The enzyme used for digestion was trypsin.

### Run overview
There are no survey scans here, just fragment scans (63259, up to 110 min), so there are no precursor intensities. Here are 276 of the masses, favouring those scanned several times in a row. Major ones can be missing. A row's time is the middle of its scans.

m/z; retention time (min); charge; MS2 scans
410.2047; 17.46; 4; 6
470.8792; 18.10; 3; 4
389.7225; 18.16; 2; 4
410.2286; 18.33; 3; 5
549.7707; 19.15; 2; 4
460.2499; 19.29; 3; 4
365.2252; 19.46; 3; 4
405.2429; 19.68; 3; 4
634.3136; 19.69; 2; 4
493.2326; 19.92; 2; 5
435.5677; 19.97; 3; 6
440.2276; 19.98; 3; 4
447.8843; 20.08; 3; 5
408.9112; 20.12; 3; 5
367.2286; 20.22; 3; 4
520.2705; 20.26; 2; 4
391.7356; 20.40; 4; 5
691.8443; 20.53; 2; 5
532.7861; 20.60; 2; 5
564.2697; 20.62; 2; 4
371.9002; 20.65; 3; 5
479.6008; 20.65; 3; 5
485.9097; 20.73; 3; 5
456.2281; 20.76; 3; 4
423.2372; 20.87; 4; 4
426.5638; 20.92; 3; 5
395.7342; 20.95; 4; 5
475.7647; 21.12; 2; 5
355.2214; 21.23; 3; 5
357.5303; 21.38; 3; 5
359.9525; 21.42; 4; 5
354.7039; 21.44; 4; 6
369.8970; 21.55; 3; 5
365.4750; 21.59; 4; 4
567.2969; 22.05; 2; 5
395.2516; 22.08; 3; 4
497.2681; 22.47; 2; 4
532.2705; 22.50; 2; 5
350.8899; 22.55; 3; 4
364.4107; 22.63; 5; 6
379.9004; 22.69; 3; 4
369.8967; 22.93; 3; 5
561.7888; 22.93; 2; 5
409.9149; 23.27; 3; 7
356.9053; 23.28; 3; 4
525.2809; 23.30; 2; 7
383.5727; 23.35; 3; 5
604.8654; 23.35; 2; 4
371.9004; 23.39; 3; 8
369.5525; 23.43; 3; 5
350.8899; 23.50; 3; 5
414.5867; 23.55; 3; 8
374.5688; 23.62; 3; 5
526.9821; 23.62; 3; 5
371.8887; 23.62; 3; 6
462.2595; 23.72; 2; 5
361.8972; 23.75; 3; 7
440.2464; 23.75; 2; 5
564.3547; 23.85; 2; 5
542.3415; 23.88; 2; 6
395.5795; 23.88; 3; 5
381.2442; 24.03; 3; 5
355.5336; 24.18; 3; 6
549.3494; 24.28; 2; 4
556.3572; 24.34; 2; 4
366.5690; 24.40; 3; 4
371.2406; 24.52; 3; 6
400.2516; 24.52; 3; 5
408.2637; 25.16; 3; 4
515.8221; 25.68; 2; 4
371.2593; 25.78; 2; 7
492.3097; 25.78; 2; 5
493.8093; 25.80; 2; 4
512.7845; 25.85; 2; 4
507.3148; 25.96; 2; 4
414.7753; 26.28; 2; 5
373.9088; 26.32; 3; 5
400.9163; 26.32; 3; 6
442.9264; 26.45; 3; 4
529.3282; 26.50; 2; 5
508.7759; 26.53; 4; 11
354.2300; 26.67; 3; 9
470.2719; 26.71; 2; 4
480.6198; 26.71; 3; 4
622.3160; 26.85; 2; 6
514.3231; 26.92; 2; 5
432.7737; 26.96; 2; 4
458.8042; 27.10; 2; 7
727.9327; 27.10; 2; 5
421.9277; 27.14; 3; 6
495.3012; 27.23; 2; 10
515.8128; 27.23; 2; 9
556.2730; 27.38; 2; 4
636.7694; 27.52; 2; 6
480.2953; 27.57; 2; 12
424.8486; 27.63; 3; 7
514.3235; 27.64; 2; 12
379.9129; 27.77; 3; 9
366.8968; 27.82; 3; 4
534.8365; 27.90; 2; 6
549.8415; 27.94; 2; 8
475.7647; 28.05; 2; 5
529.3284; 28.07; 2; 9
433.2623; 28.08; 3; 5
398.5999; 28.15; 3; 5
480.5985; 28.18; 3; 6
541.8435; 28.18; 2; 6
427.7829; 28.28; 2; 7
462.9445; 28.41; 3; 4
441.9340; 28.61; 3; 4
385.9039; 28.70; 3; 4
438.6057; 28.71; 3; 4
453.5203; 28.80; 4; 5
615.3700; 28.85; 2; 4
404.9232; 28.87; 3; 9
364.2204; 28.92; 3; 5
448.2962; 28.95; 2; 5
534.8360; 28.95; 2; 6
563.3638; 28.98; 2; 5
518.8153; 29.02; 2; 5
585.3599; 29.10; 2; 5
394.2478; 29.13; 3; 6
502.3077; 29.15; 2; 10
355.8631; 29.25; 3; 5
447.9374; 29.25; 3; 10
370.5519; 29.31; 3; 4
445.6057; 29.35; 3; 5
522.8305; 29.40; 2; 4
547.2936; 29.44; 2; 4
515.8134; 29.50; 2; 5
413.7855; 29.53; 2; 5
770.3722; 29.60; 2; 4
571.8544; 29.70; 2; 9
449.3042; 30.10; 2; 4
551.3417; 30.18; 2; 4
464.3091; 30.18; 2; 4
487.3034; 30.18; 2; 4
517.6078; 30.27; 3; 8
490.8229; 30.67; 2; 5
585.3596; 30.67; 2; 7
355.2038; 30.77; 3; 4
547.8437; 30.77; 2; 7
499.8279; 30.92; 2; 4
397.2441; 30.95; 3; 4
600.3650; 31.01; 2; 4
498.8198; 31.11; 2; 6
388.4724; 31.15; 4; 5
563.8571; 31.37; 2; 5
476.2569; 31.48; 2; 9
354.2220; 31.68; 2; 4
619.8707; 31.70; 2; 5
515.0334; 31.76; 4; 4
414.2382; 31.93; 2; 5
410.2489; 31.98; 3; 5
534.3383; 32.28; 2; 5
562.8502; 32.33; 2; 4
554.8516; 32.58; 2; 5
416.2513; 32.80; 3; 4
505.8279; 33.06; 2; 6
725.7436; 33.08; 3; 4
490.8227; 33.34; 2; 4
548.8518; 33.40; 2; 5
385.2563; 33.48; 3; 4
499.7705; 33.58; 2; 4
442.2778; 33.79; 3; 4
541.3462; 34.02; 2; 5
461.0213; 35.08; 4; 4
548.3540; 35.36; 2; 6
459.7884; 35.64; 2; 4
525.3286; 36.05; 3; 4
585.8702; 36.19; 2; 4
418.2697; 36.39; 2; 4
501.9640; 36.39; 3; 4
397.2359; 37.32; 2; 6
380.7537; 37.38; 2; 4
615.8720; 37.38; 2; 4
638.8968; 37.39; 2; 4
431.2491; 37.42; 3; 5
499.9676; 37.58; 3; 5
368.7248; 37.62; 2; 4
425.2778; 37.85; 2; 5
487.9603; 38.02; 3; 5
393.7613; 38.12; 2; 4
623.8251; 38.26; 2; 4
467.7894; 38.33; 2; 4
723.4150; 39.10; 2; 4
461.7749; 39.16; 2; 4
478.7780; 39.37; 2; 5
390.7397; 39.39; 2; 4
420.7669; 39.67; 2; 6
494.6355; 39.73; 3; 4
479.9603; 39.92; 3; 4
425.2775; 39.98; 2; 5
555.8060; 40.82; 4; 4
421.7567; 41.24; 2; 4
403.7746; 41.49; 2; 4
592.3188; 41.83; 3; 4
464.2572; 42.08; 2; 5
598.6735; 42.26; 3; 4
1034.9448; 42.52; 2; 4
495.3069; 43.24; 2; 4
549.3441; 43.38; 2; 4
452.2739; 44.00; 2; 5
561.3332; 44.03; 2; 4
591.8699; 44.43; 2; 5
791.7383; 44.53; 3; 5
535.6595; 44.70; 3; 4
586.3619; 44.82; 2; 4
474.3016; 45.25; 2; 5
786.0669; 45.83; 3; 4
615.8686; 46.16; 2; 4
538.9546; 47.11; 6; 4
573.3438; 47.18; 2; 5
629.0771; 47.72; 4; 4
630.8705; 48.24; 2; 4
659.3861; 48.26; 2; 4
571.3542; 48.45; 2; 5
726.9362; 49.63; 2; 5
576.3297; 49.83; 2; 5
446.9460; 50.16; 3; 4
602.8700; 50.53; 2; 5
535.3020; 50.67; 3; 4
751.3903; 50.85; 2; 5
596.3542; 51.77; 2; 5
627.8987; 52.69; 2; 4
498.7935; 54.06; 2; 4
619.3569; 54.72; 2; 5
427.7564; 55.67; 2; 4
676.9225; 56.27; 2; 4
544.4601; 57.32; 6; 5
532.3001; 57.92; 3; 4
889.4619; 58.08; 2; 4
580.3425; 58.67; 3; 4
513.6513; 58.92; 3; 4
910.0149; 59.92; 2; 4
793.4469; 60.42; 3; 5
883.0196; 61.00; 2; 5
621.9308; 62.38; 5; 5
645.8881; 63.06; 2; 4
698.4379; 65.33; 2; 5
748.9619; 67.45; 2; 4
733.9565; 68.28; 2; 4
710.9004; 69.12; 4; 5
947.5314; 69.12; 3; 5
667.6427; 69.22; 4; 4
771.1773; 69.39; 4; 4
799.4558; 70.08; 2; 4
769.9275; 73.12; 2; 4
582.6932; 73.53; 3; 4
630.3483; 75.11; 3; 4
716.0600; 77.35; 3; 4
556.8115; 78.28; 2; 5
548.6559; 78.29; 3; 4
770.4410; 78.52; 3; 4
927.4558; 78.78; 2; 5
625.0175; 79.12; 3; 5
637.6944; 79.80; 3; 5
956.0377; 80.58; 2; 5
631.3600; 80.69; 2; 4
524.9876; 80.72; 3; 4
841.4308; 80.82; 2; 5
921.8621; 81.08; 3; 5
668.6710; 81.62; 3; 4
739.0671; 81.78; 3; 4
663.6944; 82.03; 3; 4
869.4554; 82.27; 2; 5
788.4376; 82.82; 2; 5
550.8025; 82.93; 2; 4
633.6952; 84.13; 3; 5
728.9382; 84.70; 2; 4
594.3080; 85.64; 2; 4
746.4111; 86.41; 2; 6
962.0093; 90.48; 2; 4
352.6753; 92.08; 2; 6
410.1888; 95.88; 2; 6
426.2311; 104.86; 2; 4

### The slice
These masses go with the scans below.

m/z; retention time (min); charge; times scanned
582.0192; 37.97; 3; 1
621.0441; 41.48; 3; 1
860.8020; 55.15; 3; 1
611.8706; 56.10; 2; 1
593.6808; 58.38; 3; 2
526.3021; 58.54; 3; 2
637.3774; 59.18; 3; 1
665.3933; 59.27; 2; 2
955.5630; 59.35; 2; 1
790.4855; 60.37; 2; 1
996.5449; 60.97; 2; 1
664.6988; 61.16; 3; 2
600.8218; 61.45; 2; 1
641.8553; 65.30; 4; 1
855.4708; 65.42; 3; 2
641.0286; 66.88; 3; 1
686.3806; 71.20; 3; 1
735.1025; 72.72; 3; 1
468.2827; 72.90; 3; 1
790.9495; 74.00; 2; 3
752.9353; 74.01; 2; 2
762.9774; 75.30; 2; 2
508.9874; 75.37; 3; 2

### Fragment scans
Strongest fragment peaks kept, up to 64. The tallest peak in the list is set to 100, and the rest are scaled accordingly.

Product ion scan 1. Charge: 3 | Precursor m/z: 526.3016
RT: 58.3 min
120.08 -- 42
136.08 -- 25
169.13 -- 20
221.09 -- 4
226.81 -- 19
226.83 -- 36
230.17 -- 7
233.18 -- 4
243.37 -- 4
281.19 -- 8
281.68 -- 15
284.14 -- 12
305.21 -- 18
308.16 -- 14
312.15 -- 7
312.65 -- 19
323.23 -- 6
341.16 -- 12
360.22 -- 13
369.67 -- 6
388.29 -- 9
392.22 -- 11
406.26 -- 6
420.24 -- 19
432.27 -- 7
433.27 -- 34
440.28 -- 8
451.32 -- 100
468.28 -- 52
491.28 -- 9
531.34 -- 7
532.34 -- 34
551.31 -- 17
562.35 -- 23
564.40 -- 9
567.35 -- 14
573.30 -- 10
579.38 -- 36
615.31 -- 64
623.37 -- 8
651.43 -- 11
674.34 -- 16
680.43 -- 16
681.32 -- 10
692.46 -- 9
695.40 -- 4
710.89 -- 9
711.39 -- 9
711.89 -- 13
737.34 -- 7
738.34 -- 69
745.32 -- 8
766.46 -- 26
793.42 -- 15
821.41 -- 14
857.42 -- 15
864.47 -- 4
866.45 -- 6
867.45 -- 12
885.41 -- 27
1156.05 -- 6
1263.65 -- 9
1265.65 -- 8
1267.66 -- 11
Marked peaks: {"451.32": "y1+", "564.40": "y2+", "651.43": "y3+", "766.46": "y4+", "433.27": "y5++", "468.28": "b1+", "615.31": "b2+", "551.31": "b2-CH4SO+", "793.42": "b4-H2O+", "440.28": "a1+", "312.15": "int. PVD", "136.08": "imm. Y", "305.21": "whole tag"}
First choice: [TMTpro]-YM[Oxidation]PVDSIK[TMTpro]
Est. probability: 0.99

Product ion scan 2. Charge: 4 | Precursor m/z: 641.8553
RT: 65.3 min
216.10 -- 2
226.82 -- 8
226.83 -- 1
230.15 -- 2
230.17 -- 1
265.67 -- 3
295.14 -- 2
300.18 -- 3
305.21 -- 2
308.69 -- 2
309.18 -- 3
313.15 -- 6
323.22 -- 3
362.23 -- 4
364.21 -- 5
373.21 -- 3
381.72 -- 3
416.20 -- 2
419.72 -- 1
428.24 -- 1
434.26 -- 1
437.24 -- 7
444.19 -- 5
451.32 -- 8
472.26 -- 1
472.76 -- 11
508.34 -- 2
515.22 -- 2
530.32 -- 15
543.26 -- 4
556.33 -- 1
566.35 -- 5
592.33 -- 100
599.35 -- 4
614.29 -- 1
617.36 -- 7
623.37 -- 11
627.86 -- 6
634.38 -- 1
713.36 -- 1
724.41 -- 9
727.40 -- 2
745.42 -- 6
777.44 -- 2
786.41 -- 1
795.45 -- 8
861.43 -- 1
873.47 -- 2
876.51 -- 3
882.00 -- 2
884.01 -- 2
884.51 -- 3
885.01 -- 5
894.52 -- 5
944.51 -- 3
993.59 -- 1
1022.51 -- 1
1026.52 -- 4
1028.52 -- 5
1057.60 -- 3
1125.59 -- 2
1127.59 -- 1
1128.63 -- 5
Marked peaks: {"451.32": "y1+", "566.35": "y2+", "623.37": "y3+", "724.41": "y4+", "795.45": "y5+", "894.52": "y6+", "993.59": "y7+", "362.23": "b1+", "530.32": "b3+", "617.36": "b4+", "745.42": "b5+", "873.47": "b6+", "944.51": "b7+", "1057.60": "b8+", "1128.63": "b9+", "777.44": "y5-H2O+", "876.51": "y6-H2O+", "599.35": "b4-H2O+", "727.40": "b5-H2O+", "295.14": "int. PTN-H2O", "313.15": "int. PTN", "444.19": "int. PTNM", "543.26": "int. PTNMV", "305.21": "whole tag"}
First choice: [TMTpro]-GPASQQAIAPTNMVVATGDK[TMTpro]
Est. probability: 0.99

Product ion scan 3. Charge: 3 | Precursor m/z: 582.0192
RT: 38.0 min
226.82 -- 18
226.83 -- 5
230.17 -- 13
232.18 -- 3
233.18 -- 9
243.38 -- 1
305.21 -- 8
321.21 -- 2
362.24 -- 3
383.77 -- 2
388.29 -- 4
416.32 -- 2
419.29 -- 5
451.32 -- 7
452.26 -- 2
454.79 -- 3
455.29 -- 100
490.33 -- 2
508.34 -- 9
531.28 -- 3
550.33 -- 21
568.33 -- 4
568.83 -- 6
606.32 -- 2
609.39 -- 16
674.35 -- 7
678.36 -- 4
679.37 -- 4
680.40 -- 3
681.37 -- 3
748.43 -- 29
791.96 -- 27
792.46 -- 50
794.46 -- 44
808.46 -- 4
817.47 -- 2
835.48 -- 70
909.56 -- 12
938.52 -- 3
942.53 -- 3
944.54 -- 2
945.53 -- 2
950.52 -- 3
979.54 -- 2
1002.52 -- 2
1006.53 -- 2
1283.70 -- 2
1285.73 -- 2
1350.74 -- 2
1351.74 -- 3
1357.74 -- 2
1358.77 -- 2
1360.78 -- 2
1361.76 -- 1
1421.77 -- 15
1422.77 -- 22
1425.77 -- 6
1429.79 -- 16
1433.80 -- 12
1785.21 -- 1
Marked peaks: {"451.32": "y1+", "508.34": "y2+", "609.39": "y3+", "835.48": "y5+", "950.52": "y6+", "362.24": "b1+", "909.56": "b3+", "455.29": "b3++", "568.33": "b5++", "490.33": "y2-H2O+", "817.47": "y5-H2O+", "305.21": "whole tag"}
First choice: [TMTpro]-GK[TMTpro]DPETGK[TMTpro]
Est. probability: 0.99

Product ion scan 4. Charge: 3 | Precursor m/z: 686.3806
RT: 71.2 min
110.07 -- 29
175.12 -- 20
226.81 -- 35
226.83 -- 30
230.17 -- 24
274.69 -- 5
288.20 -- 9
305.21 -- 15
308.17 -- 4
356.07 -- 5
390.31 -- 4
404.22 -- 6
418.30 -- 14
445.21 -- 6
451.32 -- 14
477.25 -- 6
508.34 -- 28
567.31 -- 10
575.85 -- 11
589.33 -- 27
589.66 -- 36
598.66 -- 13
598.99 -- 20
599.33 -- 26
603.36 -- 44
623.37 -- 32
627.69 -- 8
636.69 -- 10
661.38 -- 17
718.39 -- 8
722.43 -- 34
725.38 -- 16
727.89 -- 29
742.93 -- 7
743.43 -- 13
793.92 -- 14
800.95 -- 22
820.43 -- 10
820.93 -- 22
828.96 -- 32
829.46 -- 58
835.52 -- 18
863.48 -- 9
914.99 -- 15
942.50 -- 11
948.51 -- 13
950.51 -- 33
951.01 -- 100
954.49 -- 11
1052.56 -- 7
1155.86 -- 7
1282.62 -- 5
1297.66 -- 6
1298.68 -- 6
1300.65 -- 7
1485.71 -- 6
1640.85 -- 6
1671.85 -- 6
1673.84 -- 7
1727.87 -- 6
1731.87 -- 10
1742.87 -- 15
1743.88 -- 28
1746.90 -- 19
Marked peaks: {"175.12": "y1+", "288.20": "y2+", "603.36": "y5+", "718.39": "y6+", "575.85": "y7++", "820.43": "y12++", "418.30": "b1+", "661.38": "b4+", "727.89": "b8++", "390.31": "a1+", "305.21": "whole tag"}
First choice: [TMTpro]-LGGEMDK[TMTpro]DMIAIR
Est. probability: 0.75

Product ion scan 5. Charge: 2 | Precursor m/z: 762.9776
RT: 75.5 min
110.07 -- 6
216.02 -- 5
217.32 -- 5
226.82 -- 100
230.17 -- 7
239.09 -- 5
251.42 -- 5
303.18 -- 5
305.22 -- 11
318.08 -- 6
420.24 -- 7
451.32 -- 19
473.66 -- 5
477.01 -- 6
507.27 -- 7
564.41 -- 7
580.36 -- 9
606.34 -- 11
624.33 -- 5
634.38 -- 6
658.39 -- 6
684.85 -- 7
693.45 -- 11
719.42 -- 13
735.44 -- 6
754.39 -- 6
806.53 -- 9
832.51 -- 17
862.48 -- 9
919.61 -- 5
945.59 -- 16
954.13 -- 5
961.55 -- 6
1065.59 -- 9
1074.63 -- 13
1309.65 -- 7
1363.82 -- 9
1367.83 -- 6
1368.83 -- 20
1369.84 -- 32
Marked peaks: {"451.32": "y1+", "580.36": "y2+", "693.45": "y3+", "806.53": "y4+", "919.61": "y5+", "420.24": "b1+", "507.27": "b2+", "606.34": "b3+", "719.42": "b4+", "832.51": "b5+", "945.59": "b6+", "1074.63": "b7+", "305.22": "whole tag"}
First choice: [TMTpro]-DSVLLLEK[TMTpro]
Est. probability: 0.99

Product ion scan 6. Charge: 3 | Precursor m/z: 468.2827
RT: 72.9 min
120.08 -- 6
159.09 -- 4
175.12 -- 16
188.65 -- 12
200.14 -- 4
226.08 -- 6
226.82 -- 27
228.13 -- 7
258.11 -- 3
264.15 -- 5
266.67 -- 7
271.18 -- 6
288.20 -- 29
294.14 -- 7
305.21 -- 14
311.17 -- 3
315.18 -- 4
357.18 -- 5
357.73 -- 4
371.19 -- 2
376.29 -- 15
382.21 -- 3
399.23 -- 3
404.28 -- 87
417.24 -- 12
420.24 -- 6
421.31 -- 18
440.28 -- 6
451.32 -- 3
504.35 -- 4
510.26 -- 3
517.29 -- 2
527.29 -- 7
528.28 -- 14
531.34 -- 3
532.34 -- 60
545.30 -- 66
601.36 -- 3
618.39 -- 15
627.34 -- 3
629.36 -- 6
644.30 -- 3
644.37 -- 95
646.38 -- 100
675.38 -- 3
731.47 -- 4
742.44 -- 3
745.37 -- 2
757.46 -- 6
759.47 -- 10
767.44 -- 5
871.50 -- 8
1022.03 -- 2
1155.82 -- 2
Marked peaks: {"175.12": "y1+", "288.20": "y2+", "417.24": "y3+", "545.30": "y4+", "644.37": "y5+", "757.46": "y6+", "871.50": "y7+", "404.28": "b1+", "532.34": "b2+", "646.38": "b3+", "759.47": "b4+", "271.18": "y2-NH3+", "399.23": "y3-H2O+", "527.29": "y4-H2O+", "528.28": "y4-NH3+", "264.15": "y4-H2O++", "627.34": "y5-NH3+", "629.36": "b3-NH3+", "742.44": "b4-NH3+", "376.29": "a1+", "504.35": "a2+", "618.39": "a3+", "731.47": "a4+", "200.14": "int. NI-CO", "228.13": "int. NI", "258.11": "int. QE", "357.18": "int. VQE", "371.19": "int. QEL", "305.21": "whole tag"}
First choice: [TMTpro]-VQNIVQELR
Est. probability: 0.99

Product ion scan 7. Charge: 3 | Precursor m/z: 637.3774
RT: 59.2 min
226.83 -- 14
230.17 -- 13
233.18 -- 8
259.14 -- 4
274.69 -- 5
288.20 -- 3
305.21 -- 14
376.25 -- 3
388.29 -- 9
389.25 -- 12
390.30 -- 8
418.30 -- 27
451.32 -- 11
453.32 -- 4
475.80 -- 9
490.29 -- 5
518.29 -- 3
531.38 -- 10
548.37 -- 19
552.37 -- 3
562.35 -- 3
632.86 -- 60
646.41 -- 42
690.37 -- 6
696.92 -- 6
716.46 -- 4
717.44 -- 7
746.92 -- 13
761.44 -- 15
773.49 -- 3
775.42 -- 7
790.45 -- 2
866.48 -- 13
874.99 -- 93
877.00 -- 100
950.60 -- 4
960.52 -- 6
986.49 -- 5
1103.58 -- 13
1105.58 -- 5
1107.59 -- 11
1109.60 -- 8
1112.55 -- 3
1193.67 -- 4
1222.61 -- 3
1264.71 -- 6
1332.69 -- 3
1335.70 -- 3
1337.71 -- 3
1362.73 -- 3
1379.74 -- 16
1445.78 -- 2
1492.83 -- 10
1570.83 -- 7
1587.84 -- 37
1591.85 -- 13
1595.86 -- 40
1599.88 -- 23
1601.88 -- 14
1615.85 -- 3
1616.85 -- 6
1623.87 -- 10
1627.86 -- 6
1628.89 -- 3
Marked peaks: {"389.25": "y3+", "518.29": "y4+", "950.60": "y5+", "475.80": "y5++", "1193.67": "y7+", "1264.71": "y8+", "632.86": "y8++", "1379.74": "y9+", "690.37": "y9++", "1492.83": "y10+", "746.92": "y10++", "418.30": "b1+", "531.38": "b2+", "646.41": "b3+", "717.44": "b4+", "960.52": "b6+", "696.92": "b7++", "761.44": "b8++", "259.14": "y2-NH3+", "1362.73": "y9-NH3+", "390.30": "a1+", "305.21": "whole tag"}
First choice: [TMTpro]-LIDANEK[TMTpro]ELTR
Est. probability: 0.99

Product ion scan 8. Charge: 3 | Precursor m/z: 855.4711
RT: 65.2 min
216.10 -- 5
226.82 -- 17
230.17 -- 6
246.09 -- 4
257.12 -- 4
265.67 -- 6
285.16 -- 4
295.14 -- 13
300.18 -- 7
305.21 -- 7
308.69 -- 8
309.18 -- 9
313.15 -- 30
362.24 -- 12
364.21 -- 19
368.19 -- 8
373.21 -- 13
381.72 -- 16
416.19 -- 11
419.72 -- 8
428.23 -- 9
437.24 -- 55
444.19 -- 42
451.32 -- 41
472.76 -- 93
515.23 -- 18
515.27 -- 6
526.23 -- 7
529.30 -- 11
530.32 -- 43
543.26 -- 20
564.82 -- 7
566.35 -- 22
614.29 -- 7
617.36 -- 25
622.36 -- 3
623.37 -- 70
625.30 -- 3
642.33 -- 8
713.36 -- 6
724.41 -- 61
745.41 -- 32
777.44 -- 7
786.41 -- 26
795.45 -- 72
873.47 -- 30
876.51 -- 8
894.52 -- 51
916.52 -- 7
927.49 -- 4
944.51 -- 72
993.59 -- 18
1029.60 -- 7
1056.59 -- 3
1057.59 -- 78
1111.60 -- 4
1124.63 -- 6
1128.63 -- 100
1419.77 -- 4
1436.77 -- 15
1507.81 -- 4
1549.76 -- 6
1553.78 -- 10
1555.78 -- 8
The same neutral mass as scan 2, at another charge and at about the same time. The peaks in common include scan 2's b9+, y1+, y2+, y3+, y4+, y5+, y6+ and y7+.
Marked peaks: {"451.32": "y1+", "566.35": "y2+", "623.37": "y3+", "724.41": "y4+", "795.45": "y5+", "894.52": "y6+", "993.59": "y7+", "1124.63": "y8+", "1436.77": "y11+", "1507.81": "y12+", "362.24": "b1+", "530.32": "b3+", "617.36": "b4+", "745.41": "b5+", "873.47": "b6+", "944.51": "b7+", "1057.59": "b8+", "1128.63": "b9+", "777.44": "y5-H2O+", "876.51": "y6-H2O+", "927.49": "b7-NH3+", "1111.60": "b9-NH3+", "916.52": "a7+", "1029.60": "a8+", "216.10": "int. SQ", "246.09": "int. NM", "257.12": "int. QQ", "295.14": "int. PTN-H2O", "313.15": "int. PTN", "444.19": "int. PTNM", "543.26": "int. PTNMV", "642.33": "int. PTNMVV", "305.21": "whole tag"}
First choice: [TMTpro]-GPASQQAIAPTNMVVATGDK[TMTpro]
Est. probability: 0.99

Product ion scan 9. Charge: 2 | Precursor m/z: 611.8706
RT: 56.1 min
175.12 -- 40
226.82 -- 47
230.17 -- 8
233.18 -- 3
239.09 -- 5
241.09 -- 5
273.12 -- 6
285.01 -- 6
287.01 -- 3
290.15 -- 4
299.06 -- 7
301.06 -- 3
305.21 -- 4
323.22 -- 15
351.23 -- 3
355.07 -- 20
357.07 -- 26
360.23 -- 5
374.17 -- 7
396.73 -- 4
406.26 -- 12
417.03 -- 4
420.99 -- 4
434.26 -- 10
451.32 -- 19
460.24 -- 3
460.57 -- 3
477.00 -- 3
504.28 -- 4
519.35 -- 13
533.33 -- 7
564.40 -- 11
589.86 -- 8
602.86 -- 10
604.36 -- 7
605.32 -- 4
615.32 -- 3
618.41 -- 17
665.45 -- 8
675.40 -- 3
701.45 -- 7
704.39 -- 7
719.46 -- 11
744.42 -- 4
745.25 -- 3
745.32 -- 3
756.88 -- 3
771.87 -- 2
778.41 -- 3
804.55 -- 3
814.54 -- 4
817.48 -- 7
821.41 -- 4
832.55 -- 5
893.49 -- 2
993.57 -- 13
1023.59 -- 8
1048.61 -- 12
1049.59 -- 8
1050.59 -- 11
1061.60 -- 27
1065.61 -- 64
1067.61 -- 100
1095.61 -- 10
Marked peaks: {"175.12": "y1+", "290.15": "y2+", "504.28": "y4+", "605.32": "y5+", "704.39": "y6+", "817.48": "y7+", "406.26": "b1+", "519.35": "b2+", "618.41": "b3+", "719.46": "b4+", "832.55": "b5+", "1048.61": "b7+", "273.12": "y2-NH3+", "374.17": "y3-NH3+", "701.45": "b4-H2O+", "814.54": "b5-H2O+", "804.55": "a5+", "602.86": "parent-H2O++", "305.21": "whole tag"}
First choice: [TMTpro]-TIVTITDR
Est. probability: 0.99

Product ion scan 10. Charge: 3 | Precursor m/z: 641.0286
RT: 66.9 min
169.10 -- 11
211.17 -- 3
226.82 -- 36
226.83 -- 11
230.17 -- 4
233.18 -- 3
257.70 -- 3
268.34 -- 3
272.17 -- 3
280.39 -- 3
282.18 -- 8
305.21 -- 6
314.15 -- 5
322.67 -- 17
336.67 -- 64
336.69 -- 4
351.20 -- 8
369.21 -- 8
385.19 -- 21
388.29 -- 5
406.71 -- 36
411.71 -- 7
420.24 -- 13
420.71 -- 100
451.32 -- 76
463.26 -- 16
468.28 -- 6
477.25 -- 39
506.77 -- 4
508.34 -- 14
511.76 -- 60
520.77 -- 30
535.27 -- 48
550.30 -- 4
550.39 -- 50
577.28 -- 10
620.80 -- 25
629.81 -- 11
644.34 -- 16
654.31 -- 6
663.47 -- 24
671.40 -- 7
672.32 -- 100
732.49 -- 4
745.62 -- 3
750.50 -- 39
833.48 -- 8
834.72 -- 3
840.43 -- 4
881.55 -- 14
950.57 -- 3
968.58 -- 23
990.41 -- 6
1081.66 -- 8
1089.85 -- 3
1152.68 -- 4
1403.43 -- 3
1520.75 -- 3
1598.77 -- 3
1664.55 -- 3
Marked peaks: {"451.32": "y1+", "550.39": "y2+", "663.47": "y3+", "750.50": "y4+", "881.55": "y5+", "968.58": "y6+", "1081.66": "y7+", "420.24": "b1+", "535.27": "b2+", "672.32": "b3+", "336.67": "b3++", "385.19": "b4++", "420.71": "b5++", "477.25": "b6++", "520.77": "b7++", "629.81": "b9++", "732.49": "y4-H2O+", "950.57": "y6-H2O+", "654.31": "b3-H2O+", "411.71": "b5-H2O++", "511.76": "b7-H2O++", "577.28": "b8-H2O++", "620.80": "b9-H2O++", "644.34": "a3+", "169.10": "int. PA", "282.18": "int. PAL", "369.21": "int. PALS", "305.21": "whole tag"}
First choice: [TMTpro]-DDHPALSMSLVK[TMTpro]
Est. probability: 0.99

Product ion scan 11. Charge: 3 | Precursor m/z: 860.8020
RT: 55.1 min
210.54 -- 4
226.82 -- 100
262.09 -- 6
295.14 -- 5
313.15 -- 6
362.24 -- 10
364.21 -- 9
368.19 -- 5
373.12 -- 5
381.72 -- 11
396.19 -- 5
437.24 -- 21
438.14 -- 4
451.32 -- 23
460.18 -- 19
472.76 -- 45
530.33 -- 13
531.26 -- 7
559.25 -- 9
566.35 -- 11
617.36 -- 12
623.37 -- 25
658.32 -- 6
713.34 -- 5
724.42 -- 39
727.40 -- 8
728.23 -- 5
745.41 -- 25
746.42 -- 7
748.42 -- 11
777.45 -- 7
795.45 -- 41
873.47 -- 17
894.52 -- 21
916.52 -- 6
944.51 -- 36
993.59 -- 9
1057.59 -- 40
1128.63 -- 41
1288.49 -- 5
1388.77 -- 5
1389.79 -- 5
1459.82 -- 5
Relative to scan 2, the neutral mass is about 15.99 Da heavier. Shared peaks include scan 2's b9+, y1+, y2+, y3+, y4+, y5+, y6+ and y7+.
Marked peaks: {"451.32": "y1+", "566.35": "y2+", "623.37": "y3+", "724.42": "y4+", "795.45": "y5+", "894.52": "y6+", "993.59": "y7+", "362.24": "b1+", "530.33": "b3+", "617.36": "b4+", "745.41": "b5+", "873.47": "b6+", "944.51": "b7+", "1057.59": "b8+", "1128.63": "b9+", "777.45": "y5-H2O+", "1388.77": "y11-CH4SO+", "727.40": "b5-H2O+", "916.52": "a7+", "262.09": "int. NM[Oxidation]", "295.14": "int. PTN-H2O", "313.15": "int. PTN", "460.18": "int. PTNM[Oxidation]", "559.25": "int. PTNM[Oxidation]V", "658.32": "int. PTNM[Oxidation]VV"}
First choice: [TMTpro]-GPASQQAIAPTNM[Oxidation]VVATGDK[TMTpro]
Est. probability: 0.99

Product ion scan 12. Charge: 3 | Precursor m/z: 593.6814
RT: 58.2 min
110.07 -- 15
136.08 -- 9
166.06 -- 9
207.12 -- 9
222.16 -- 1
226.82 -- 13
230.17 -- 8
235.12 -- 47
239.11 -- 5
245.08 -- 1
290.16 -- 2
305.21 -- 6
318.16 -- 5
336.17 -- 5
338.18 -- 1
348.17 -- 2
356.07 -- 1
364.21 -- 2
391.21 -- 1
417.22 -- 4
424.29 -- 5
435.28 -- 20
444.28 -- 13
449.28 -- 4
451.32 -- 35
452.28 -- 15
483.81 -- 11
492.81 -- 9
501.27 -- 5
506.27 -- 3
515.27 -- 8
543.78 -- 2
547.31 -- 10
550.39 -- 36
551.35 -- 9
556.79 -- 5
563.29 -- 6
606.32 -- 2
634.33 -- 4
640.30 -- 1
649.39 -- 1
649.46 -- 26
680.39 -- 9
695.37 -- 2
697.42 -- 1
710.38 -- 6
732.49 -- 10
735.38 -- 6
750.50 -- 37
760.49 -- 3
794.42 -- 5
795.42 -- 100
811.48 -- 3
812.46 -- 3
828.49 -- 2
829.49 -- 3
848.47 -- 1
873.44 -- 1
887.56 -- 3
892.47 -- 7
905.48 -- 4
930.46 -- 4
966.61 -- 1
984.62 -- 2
Marked peaks: {"451.32": "y1+", "550.39": "y2+", "649.46": "y3+", "750.50": "y4+", "887.56": "y5+", "444.28": "y5++", "984.62": "y6+", "492.81": "y6++", "452.28": "b1+", "551.35": "b2+", "680.39": "b3+", "795.42": "b4+", "892.47": "b5+", "515.27": "b6++", "732.49": "y4-H2O+", "435.28": "y5-H2O++", "966.61": "y6-H2O+", "483.81": "y6-H2O++", "506.27": "b6-H2O++", "556.79": "b7-H2O++", "606.32": "b8-H2O++", "424.29": "a1+", "207.12": "int. PH-CO", "235.12": "int. PH", "239.11": "int. HT", "245.08": "int. ED", "318.16": "int. PHT-H2O", "336.17": "int. PHT", "110.07": "imm. H", "305.21": "whole tag"}
First choice: [TMTpro]-FVEDPHTVVK[TMTpro]
Est. probability: 0.99
Probably mixed in: [TMTpro]-NQYYGITAGPAYR, 3+, precursor 593.31. Ions: y2+ 338.18, b2+ 547.31, y5+ 563.29, y6+ 634.33, b3+ 710.38, y7+ 735.38, y8+ 848.47, b4+ 873.44, y9+ 905.48, b5+ 930.46

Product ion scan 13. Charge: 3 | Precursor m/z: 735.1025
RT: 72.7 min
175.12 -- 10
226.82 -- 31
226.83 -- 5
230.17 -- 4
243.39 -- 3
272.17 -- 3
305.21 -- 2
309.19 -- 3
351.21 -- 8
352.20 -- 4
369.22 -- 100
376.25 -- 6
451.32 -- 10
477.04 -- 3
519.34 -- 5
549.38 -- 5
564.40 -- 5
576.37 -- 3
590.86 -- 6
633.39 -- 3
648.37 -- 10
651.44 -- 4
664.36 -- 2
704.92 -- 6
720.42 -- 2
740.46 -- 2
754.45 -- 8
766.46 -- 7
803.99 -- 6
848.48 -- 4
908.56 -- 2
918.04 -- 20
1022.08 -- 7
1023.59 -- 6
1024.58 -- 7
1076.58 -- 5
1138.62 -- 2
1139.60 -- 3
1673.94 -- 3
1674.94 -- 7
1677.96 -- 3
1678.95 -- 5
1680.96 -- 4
Marked peaks: {"175.12": "y1+", "272.17": "y2+", "369.22": "y3+", "908.56": "y8+", "1023.59": "y9+", "1138.62": "y10+", "376.25": "b1+", "576.37": "b3+", "633.39": "b4+", "590.86": "b6++", "648.37": "b7++", "704.92": "b8++", "754.45": "b9++", "803.99": "b10++", "918.04": "b12++", "351.21": "y3-H2O+", "352.20": "y3-NH3+", "305.21": "whole tag"}
First choice: [TMTpro]-ASIGK[TMTpro]DDLVVLDPPR
Est. probability: 0.99

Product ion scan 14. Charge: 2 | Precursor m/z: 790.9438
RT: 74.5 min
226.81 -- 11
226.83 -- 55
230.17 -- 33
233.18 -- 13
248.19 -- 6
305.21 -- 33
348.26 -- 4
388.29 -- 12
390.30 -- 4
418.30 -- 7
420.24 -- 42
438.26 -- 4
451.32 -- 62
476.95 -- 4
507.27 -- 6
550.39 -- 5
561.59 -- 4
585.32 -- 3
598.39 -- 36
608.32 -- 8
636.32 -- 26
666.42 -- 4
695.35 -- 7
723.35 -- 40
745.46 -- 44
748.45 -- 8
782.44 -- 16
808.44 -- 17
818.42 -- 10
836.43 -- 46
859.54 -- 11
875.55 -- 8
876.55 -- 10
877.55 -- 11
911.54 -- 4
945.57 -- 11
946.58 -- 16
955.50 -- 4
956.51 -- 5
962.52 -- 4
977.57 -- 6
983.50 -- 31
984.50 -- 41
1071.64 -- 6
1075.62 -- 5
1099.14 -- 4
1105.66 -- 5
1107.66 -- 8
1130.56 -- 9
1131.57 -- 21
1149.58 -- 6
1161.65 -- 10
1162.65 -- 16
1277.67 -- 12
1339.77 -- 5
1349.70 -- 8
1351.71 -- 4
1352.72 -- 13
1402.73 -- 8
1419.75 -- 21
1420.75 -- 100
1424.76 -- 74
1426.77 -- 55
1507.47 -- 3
Marked peaks: {"451.32": "y1+", "598.39": "y2+", "745.46": "y3+", "945.57": "y5+", "1161.65": "y7+", "420.24": "b1+", "507.27": "b2+", "636.32": "b3+", "723.35": "b4+", "836.43": "b5+", "983.50": "b6+", "1130.56": "b7+", "818.42": "b5-H2O+", "608.32": "a3+", "695.35": "a4+", "808.44": "a5+", "955.50": "a6+", "305.21": "whole tag"}
First choice: [TMTpro]-DSESIFFK[TMTpro]
Est. probability: 0.99

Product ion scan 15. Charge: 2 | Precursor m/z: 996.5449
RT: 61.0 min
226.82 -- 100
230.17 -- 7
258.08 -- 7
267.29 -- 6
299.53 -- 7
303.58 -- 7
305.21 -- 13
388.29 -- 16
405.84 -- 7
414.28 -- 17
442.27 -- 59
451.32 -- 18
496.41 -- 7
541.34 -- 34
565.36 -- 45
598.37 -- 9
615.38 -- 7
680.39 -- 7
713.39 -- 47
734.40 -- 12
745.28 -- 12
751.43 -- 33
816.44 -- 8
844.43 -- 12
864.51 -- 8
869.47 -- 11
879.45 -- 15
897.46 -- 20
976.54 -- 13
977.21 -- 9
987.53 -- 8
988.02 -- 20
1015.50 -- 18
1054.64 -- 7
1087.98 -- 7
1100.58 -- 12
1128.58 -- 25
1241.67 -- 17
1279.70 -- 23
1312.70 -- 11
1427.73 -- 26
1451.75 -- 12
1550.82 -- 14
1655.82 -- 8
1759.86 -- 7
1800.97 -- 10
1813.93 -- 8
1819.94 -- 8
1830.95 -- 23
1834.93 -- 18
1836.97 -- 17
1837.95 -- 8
Marked peaks: {"451.32": "y1+", "565.36": "y2+", "680.39": "y3+", "751.43": "y4+", "864.51": "y5+", "1279.70": "y9+", "1451.75": "y11+", "1550.82": "y12+", "442.27": "b1+", "541.34": "b2+", "598.37": "b3+", "713.39": "b4+", "844.43": "b5+", "1015.50": "b7+", "1128.58": "b8+", "1241.67": "b9+", "1312.70": "b10+", "1427.73": "b11+", "734.40": "y4-NH3+", "414.28": "a1+", "816.44": "a5+", "1100.58": "a8+", "305.21": "whole tag"}
First choice: [TMTpro]-HVGDMGNLIADNK[TMTpro]
Est. probability: 0.99

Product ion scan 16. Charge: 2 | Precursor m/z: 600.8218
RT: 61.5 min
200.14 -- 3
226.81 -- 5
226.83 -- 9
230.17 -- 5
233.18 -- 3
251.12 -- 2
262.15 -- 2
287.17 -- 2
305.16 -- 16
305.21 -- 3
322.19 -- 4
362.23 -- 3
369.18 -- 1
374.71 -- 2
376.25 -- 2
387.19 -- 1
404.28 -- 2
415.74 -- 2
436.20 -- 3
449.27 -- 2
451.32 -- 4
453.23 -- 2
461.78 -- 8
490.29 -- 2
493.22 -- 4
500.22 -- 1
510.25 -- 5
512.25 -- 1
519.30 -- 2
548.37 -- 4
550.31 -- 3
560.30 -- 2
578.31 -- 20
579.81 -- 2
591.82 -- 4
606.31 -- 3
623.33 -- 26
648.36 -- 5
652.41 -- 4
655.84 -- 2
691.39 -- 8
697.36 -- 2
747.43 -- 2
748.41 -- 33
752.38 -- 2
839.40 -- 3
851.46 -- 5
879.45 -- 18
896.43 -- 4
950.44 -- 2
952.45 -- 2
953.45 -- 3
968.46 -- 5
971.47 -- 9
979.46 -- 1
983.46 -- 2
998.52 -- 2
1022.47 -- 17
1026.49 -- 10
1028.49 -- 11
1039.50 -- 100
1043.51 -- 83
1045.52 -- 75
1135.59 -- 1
Marked peaks: {"322.19": "y2+", "453.23": "y3+", "510.25": "y4+", "623.33": "y5+", "752.38": "y6+", "839.40": "y7+", "362.23": "b1+", "449.27": "b2+", "578.31": "b3+", "691.39": "b4+", "748.41": "b5+", "879.45": "b6+", "305.16": "y2-NH3+", "436.20": "y3-NH3+", "493.22": "y4-NH3+", "606.31": "y5-NH3+", "560.30": "b3-H2O+", "550.31": "a3+", "851.46": "a6+", "591.82": "parent-H2O++", "387.19": "int. SELG", "305.21": "whole tag"}
First choice: [TMTpro]-GSELGMFR
Est. probability: 0.99

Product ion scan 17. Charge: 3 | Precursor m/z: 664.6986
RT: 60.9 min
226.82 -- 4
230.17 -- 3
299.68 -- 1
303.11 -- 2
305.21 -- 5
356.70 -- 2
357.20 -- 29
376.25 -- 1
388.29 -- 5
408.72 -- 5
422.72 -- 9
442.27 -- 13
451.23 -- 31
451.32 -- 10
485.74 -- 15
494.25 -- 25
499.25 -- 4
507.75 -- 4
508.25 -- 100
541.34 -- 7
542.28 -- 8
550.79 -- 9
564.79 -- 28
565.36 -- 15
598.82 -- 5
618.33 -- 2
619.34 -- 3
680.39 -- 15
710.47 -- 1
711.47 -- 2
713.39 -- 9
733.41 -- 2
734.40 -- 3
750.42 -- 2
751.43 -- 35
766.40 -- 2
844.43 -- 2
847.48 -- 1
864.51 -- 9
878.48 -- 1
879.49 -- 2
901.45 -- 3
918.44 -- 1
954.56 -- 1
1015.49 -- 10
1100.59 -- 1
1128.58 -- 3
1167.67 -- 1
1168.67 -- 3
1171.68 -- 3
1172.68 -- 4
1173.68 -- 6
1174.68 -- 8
Same neutral mass as scan 15, at another charge and at about the same time. Recurring here: scan 15's b5+, b7+, b8+, y1+, y2+, y3+, y4+ and y5+.
Marked peaks: {"451.32": "y1+", "565.36": "y2+", "680.39": "y3+", "751.43": "y4+", "864.51": "y5+", "442.27": "b1+", "541.34": "b2+", "299.68": "b3++", "713.39": "b4+", "357.20": "b4++", "844.43": "b5+", "422.72": "b5++", "901.45": "b6+", "451.23": "b6++", "1015.49": "b7+", "508.25": "b7++", "1128.58": "b8+", "564.79": "b8++", "733.41": "y4-H2O+", "734.40": "y4-NH3+", "847.48": "y5-NH3+", "499.25": "b7-H2O++", "1100.59": "a8+", "303.11": "int. MGN", "305.21": "whole tag"}
First choice: [TMTpro]-HVGDMGNLIADNK[TMTpro]
Est. probability: 0.99
Probably mixed in: [TMTpro]-AGADFIK[TMTpro], 2+, precursor 665.40. Ions: b4+ 619.34, y3+ 711.47, b5+ 766.40, b6+ 879.49, y6+ 954.56

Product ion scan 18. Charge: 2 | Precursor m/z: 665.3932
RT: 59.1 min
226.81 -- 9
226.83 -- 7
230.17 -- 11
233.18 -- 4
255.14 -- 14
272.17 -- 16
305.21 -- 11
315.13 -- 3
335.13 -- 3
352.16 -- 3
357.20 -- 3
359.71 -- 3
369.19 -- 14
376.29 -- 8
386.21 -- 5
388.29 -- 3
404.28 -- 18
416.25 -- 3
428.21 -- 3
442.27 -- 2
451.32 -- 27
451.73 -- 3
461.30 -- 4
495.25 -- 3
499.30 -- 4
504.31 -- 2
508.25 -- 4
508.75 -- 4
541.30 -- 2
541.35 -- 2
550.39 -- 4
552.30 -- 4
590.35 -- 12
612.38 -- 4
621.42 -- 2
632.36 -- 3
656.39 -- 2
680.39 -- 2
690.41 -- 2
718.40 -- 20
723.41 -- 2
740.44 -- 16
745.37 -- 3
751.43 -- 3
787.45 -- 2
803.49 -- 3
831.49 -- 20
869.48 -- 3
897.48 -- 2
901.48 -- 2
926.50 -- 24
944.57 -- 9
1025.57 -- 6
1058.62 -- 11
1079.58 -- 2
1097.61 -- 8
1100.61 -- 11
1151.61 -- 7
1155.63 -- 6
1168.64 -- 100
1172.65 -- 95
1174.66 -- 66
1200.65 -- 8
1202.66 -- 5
Marked peaks: {"272.17": "y2+", "386.21": "y3+", "499.30": "y4+", "612.38": "y5+", "740.44": "y6+", "869.48": "y7+", "926.50": "y8+", "404.28": "b1+", "461.30": "b2+", "590.35": "b3+", "718.40": "b4+", "831.49": "b5+", "944.57": "b6+", "1058.62": "b7+", "255.14": "y2-NH3+", "369.19": "y3-NH3+", "723.41": "y6-NH3+", "376.29": "a1+", "690.41": "a4+", "803.49": "a5+", "656.39": "parent-H2O++", "315.13": "int. GEQ", "428.21": "int. GEQL", "305.21": "whole tag"}
First choice: [TMTpro]-VGEQLLNPR
Est. probability: 0.99

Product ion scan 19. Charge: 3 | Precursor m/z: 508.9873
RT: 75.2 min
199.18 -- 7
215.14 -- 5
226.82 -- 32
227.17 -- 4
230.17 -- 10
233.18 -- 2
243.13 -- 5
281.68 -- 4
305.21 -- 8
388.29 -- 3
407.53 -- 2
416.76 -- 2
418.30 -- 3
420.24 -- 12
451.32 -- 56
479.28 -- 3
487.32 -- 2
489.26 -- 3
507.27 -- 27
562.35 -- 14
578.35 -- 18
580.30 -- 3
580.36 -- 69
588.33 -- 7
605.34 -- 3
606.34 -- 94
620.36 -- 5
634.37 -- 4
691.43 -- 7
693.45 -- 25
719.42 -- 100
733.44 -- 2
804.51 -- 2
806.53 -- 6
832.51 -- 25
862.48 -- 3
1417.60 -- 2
The same neutral mass as scan 5, at another charge and at about the same time. Recurring here: that scan's b2+, b3+, b4+, b5+, y1+, y2+, y3+ and y4+.
Marked peaks: {"451.32": "y1+", "580.36": "y2+", "693.45": "y3+", "806.53": "y4+", "420.24": "b1+", "507.27": "b2+", "606.34": "b3+", "719.42": "b4+", "832.51": "b5+", "562.35": "y2-H2O+", "281.68": "y2-H2O++", "489.26": "b2-H2O+", "588.33": "b3-H2O+", "479.28": "a2+", "578.35": "a3+", "691.43": "a4+", "804.51": "a5+", "199.18": "int. LL-CO", "215.14": "int. LE-CO", "227.17": "int. LL", "243.13": "int. LE", "305.21": "whole tag"}
First choice: [TMTpro]-DSVLLLEK[TMTpro]
Est. probability: 0.99

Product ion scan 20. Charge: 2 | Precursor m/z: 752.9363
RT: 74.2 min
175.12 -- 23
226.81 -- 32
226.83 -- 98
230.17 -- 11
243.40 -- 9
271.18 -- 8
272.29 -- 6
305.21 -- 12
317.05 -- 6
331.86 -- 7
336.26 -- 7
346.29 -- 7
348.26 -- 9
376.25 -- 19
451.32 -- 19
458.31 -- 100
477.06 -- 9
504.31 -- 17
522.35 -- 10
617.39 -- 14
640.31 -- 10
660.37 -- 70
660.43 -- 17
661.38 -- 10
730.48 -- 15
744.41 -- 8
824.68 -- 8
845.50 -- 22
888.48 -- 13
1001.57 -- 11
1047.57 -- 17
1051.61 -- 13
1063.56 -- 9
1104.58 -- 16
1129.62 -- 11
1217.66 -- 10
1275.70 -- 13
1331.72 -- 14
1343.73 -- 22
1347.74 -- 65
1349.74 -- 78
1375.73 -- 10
Marked peaks: {"175.12": "y1+", "458.31": "y4+", "660.37": "y6+", "888.48": "y8+", "1001.57": "y9+", "1129.62": "y10+", "376.25": "b1+", "504.31": "b2+", "617.39": "b3+", "730.48": "b4+", "845.50": "b5+", "1047.57": "b7+", "1104.58": "b8+", "271.18": "y2-NH3+", "348.26": "a1+", "305.21": "whole tag"}
First choice: [TMTpro]-AQLLDSDGLLR
Est. probability: 0.99

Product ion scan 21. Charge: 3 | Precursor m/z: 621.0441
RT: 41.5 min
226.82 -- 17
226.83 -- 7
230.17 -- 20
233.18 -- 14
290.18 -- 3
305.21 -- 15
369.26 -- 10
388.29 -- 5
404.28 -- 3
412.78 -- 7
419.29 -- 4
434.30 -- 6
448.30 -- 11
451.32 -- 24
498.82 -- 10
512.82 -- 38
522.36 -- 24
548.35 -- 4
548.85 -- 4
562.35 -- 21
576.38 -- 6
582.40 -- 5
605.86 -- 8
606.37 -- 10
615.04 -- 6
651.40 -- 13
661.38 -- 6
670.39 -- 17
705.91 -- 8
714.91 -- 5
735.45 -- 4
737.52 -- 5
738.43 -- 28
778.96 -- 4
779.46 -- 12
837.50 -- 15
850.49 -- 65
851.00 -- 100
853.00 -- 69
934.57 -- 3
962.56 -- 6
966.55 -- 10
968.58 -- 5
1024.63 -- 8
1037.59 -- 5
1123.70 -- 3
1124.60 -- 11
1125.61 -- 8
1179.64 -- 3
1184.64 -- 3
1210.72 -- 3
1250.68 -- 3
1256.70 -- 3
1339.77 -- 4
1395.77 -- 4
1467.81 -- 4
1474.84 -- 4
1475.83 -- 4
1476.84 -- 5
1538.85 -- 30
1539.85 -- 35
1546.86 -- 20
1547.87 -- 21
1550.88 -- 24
Marked peaks: {"451.32": "y1+", "522.36": "y2+", "651.40": "y3+", "738.43": "y4+", "837.50": "y5+", "1037.59": "y7+", "737.52": "b1+", "369.26": "b1++", "412.78": "b2++", "448.30": "b3++", "1024.63": "b4+", "512.82": "b4++", "1123.70": "b5+", "562.35": "b5++", "1210.72": "b6+", "605.86": "b6++", "1339.77": "b7+", "670.39": "b7++", "705.91": "b8++", "434.30": "y1-NH3+", "661.38": "b7-H2O++", "615.04": "parent-H2O+++", "305.21": "whole tag", "606.37": "b6++ M+1"}
First choice: [TMTpro]-K[TMTpro]SAEVSEAK[TMTpro]
Est. probability: 0.99

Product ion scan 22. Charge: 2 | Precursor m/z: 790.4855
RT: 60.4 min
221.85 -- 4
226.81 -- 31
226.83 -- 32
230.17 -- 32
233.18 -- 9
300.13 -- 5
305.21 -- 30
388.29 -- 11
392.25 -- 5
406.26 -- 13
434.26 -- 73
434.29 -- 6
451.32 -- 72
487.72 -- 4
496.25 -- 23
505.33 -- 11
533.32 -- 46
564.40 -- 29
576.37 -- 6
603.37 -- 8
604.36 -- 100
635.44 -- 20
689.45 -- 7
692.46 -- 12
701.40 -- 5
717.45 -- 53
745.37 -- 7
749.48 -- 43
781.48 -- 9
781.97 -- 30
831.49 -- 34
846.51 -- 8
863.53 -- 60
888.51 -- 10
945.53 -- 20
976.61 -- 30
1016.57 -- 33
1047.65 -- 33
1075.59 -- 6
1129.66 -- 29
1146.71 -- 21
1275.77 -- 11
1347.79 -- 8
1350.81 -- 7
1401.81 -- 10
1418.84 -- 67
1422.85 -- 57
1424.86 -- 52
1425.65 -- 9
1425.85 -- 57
Marked peaks: {"451.32": "y1+", "564.40": "y2+", "635.44": "y3+", "692.46": "y4+", "749.48": "y5+", "863.53": "y6+", "976.61": "y7+", "1047.65": "y8+", "1146.71": "y9+", "434.26": "b1+", "533.32": "b2+", "604.36": "b3+", "717.45": "b4+", "831.49": "b5+", "888.51": "b6+", "945.53": "b7+", "1016.57": "b8+", "1129.66": "b9+", "434.29": "y1-NH3+", "846.51": "y6-NH3+", "406.26": "a1+", "505.33": "a2+", "576.37": "a3+", "689.45": "a4+", "781.48": "parent-H2O++", "781.97": "parent-NH3++", "300.13": "int. NGGA", "305.21": "whole tag"}
First choice: [TMTpro]-EVAINGGALK[TMTpro]
Est. probability: 0.99

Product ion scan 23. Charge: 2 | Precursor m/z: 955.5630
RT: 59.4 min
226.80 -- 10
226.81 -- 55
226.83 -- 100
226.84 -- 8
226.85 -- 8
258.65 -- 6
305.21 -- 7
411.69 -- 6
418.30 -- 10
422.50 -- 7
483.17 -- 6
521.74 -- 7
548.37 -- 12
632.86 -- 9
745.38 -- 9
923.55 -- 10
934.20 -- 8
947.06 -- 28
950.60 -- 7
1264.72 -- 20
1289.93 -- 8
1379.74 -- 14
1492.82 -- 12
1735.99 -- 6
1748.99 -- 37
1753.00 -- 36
Same neutral mass as scan 7, in a different charge state and at about the same time. The peaks in common include that scan's b1+, y5+, y8+, y8++, y9+ and y10+.
Marked peaks: {"950.60": "y5+", "1264.72": "y8+", "632.86": "y8++", "1379.74": "y9+", "1492.82": "y10+", "418.30": "b1+", "1735.99": "b10+", "947.06": "parent-NH3++", "305.21": "whole tag"}
First choice: [TMTpro]-LIDANEK[TMTpro]ELTR
Est. probability: 0.99

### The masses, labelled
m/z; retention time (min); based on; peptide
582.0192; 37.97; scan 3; [TMTpro]-GK[TMTpro]DPETGK[TMTpro]
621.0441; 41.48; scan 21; [TMTpro]-K[TMTpro]SAEVSEAK[TMTpro]
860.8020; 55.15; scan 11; [TMTpro]-GPASQQAIAPTNM[Oxidation]VVATGDK[TMTpro]
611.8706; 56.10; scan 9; [TMTpro]-TIVTITDR
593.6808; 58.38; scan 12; [TMTpro]-FVEDPHTVVK[TMTpro]
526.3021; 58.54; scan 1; [TMTpro]-YM[Oxidation]PVDSIK[TMTpro]
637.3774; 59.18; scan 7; [TMTpro]-LIDANEK[TMTpro]ELTR
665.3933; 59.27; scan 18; [TMTpro]-VGEQLLNPR
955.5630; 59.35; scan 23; [TMTpro]-LIDANEK[TMTpro]ELTR
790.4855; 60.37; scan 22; [TMTpro]-EVAINGGALK[TMTpro]
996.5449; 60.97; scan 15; [TMTpro]-HVGDMGNLIADNK[TMTpro]
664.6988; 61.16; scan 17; [TMTpro]-HVGDMGNLIADNK[TMTpro]
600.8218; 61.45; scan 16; [TMTpro]-GSELGMFR
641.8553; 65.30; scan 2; [TMTpro]-GPASQQAIAPTNMVVATGDK[TMTpro]
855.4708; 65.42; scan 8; [TMTpro]-GPASQQAIAPTNMVVATGDK[TMTpro]
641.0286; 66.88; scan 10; [TMTpro]-DDHPALSMSLVK[TMTpro]
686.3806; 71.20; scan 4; [TMTpro]-LGGEMDK[TMTpro]DMIAIR (uncertain)
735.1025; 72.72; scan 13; [TMTpro]-ASIGK[TMTpro]DDLVVLDPPR
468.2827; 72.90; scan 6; [TMTpro]-VQNIVQELR
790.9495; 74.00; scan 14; [TMTpro]-DSESIFFK[TMTpro]
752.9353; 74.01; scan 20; [TMTpro]-AQLLDSDGLLR
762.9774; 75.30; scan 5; [TMTpro]-DSVLLLEK[TMTpro]
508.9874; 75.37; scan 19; [TMTpro]-DSVLLLEK[TMTpro]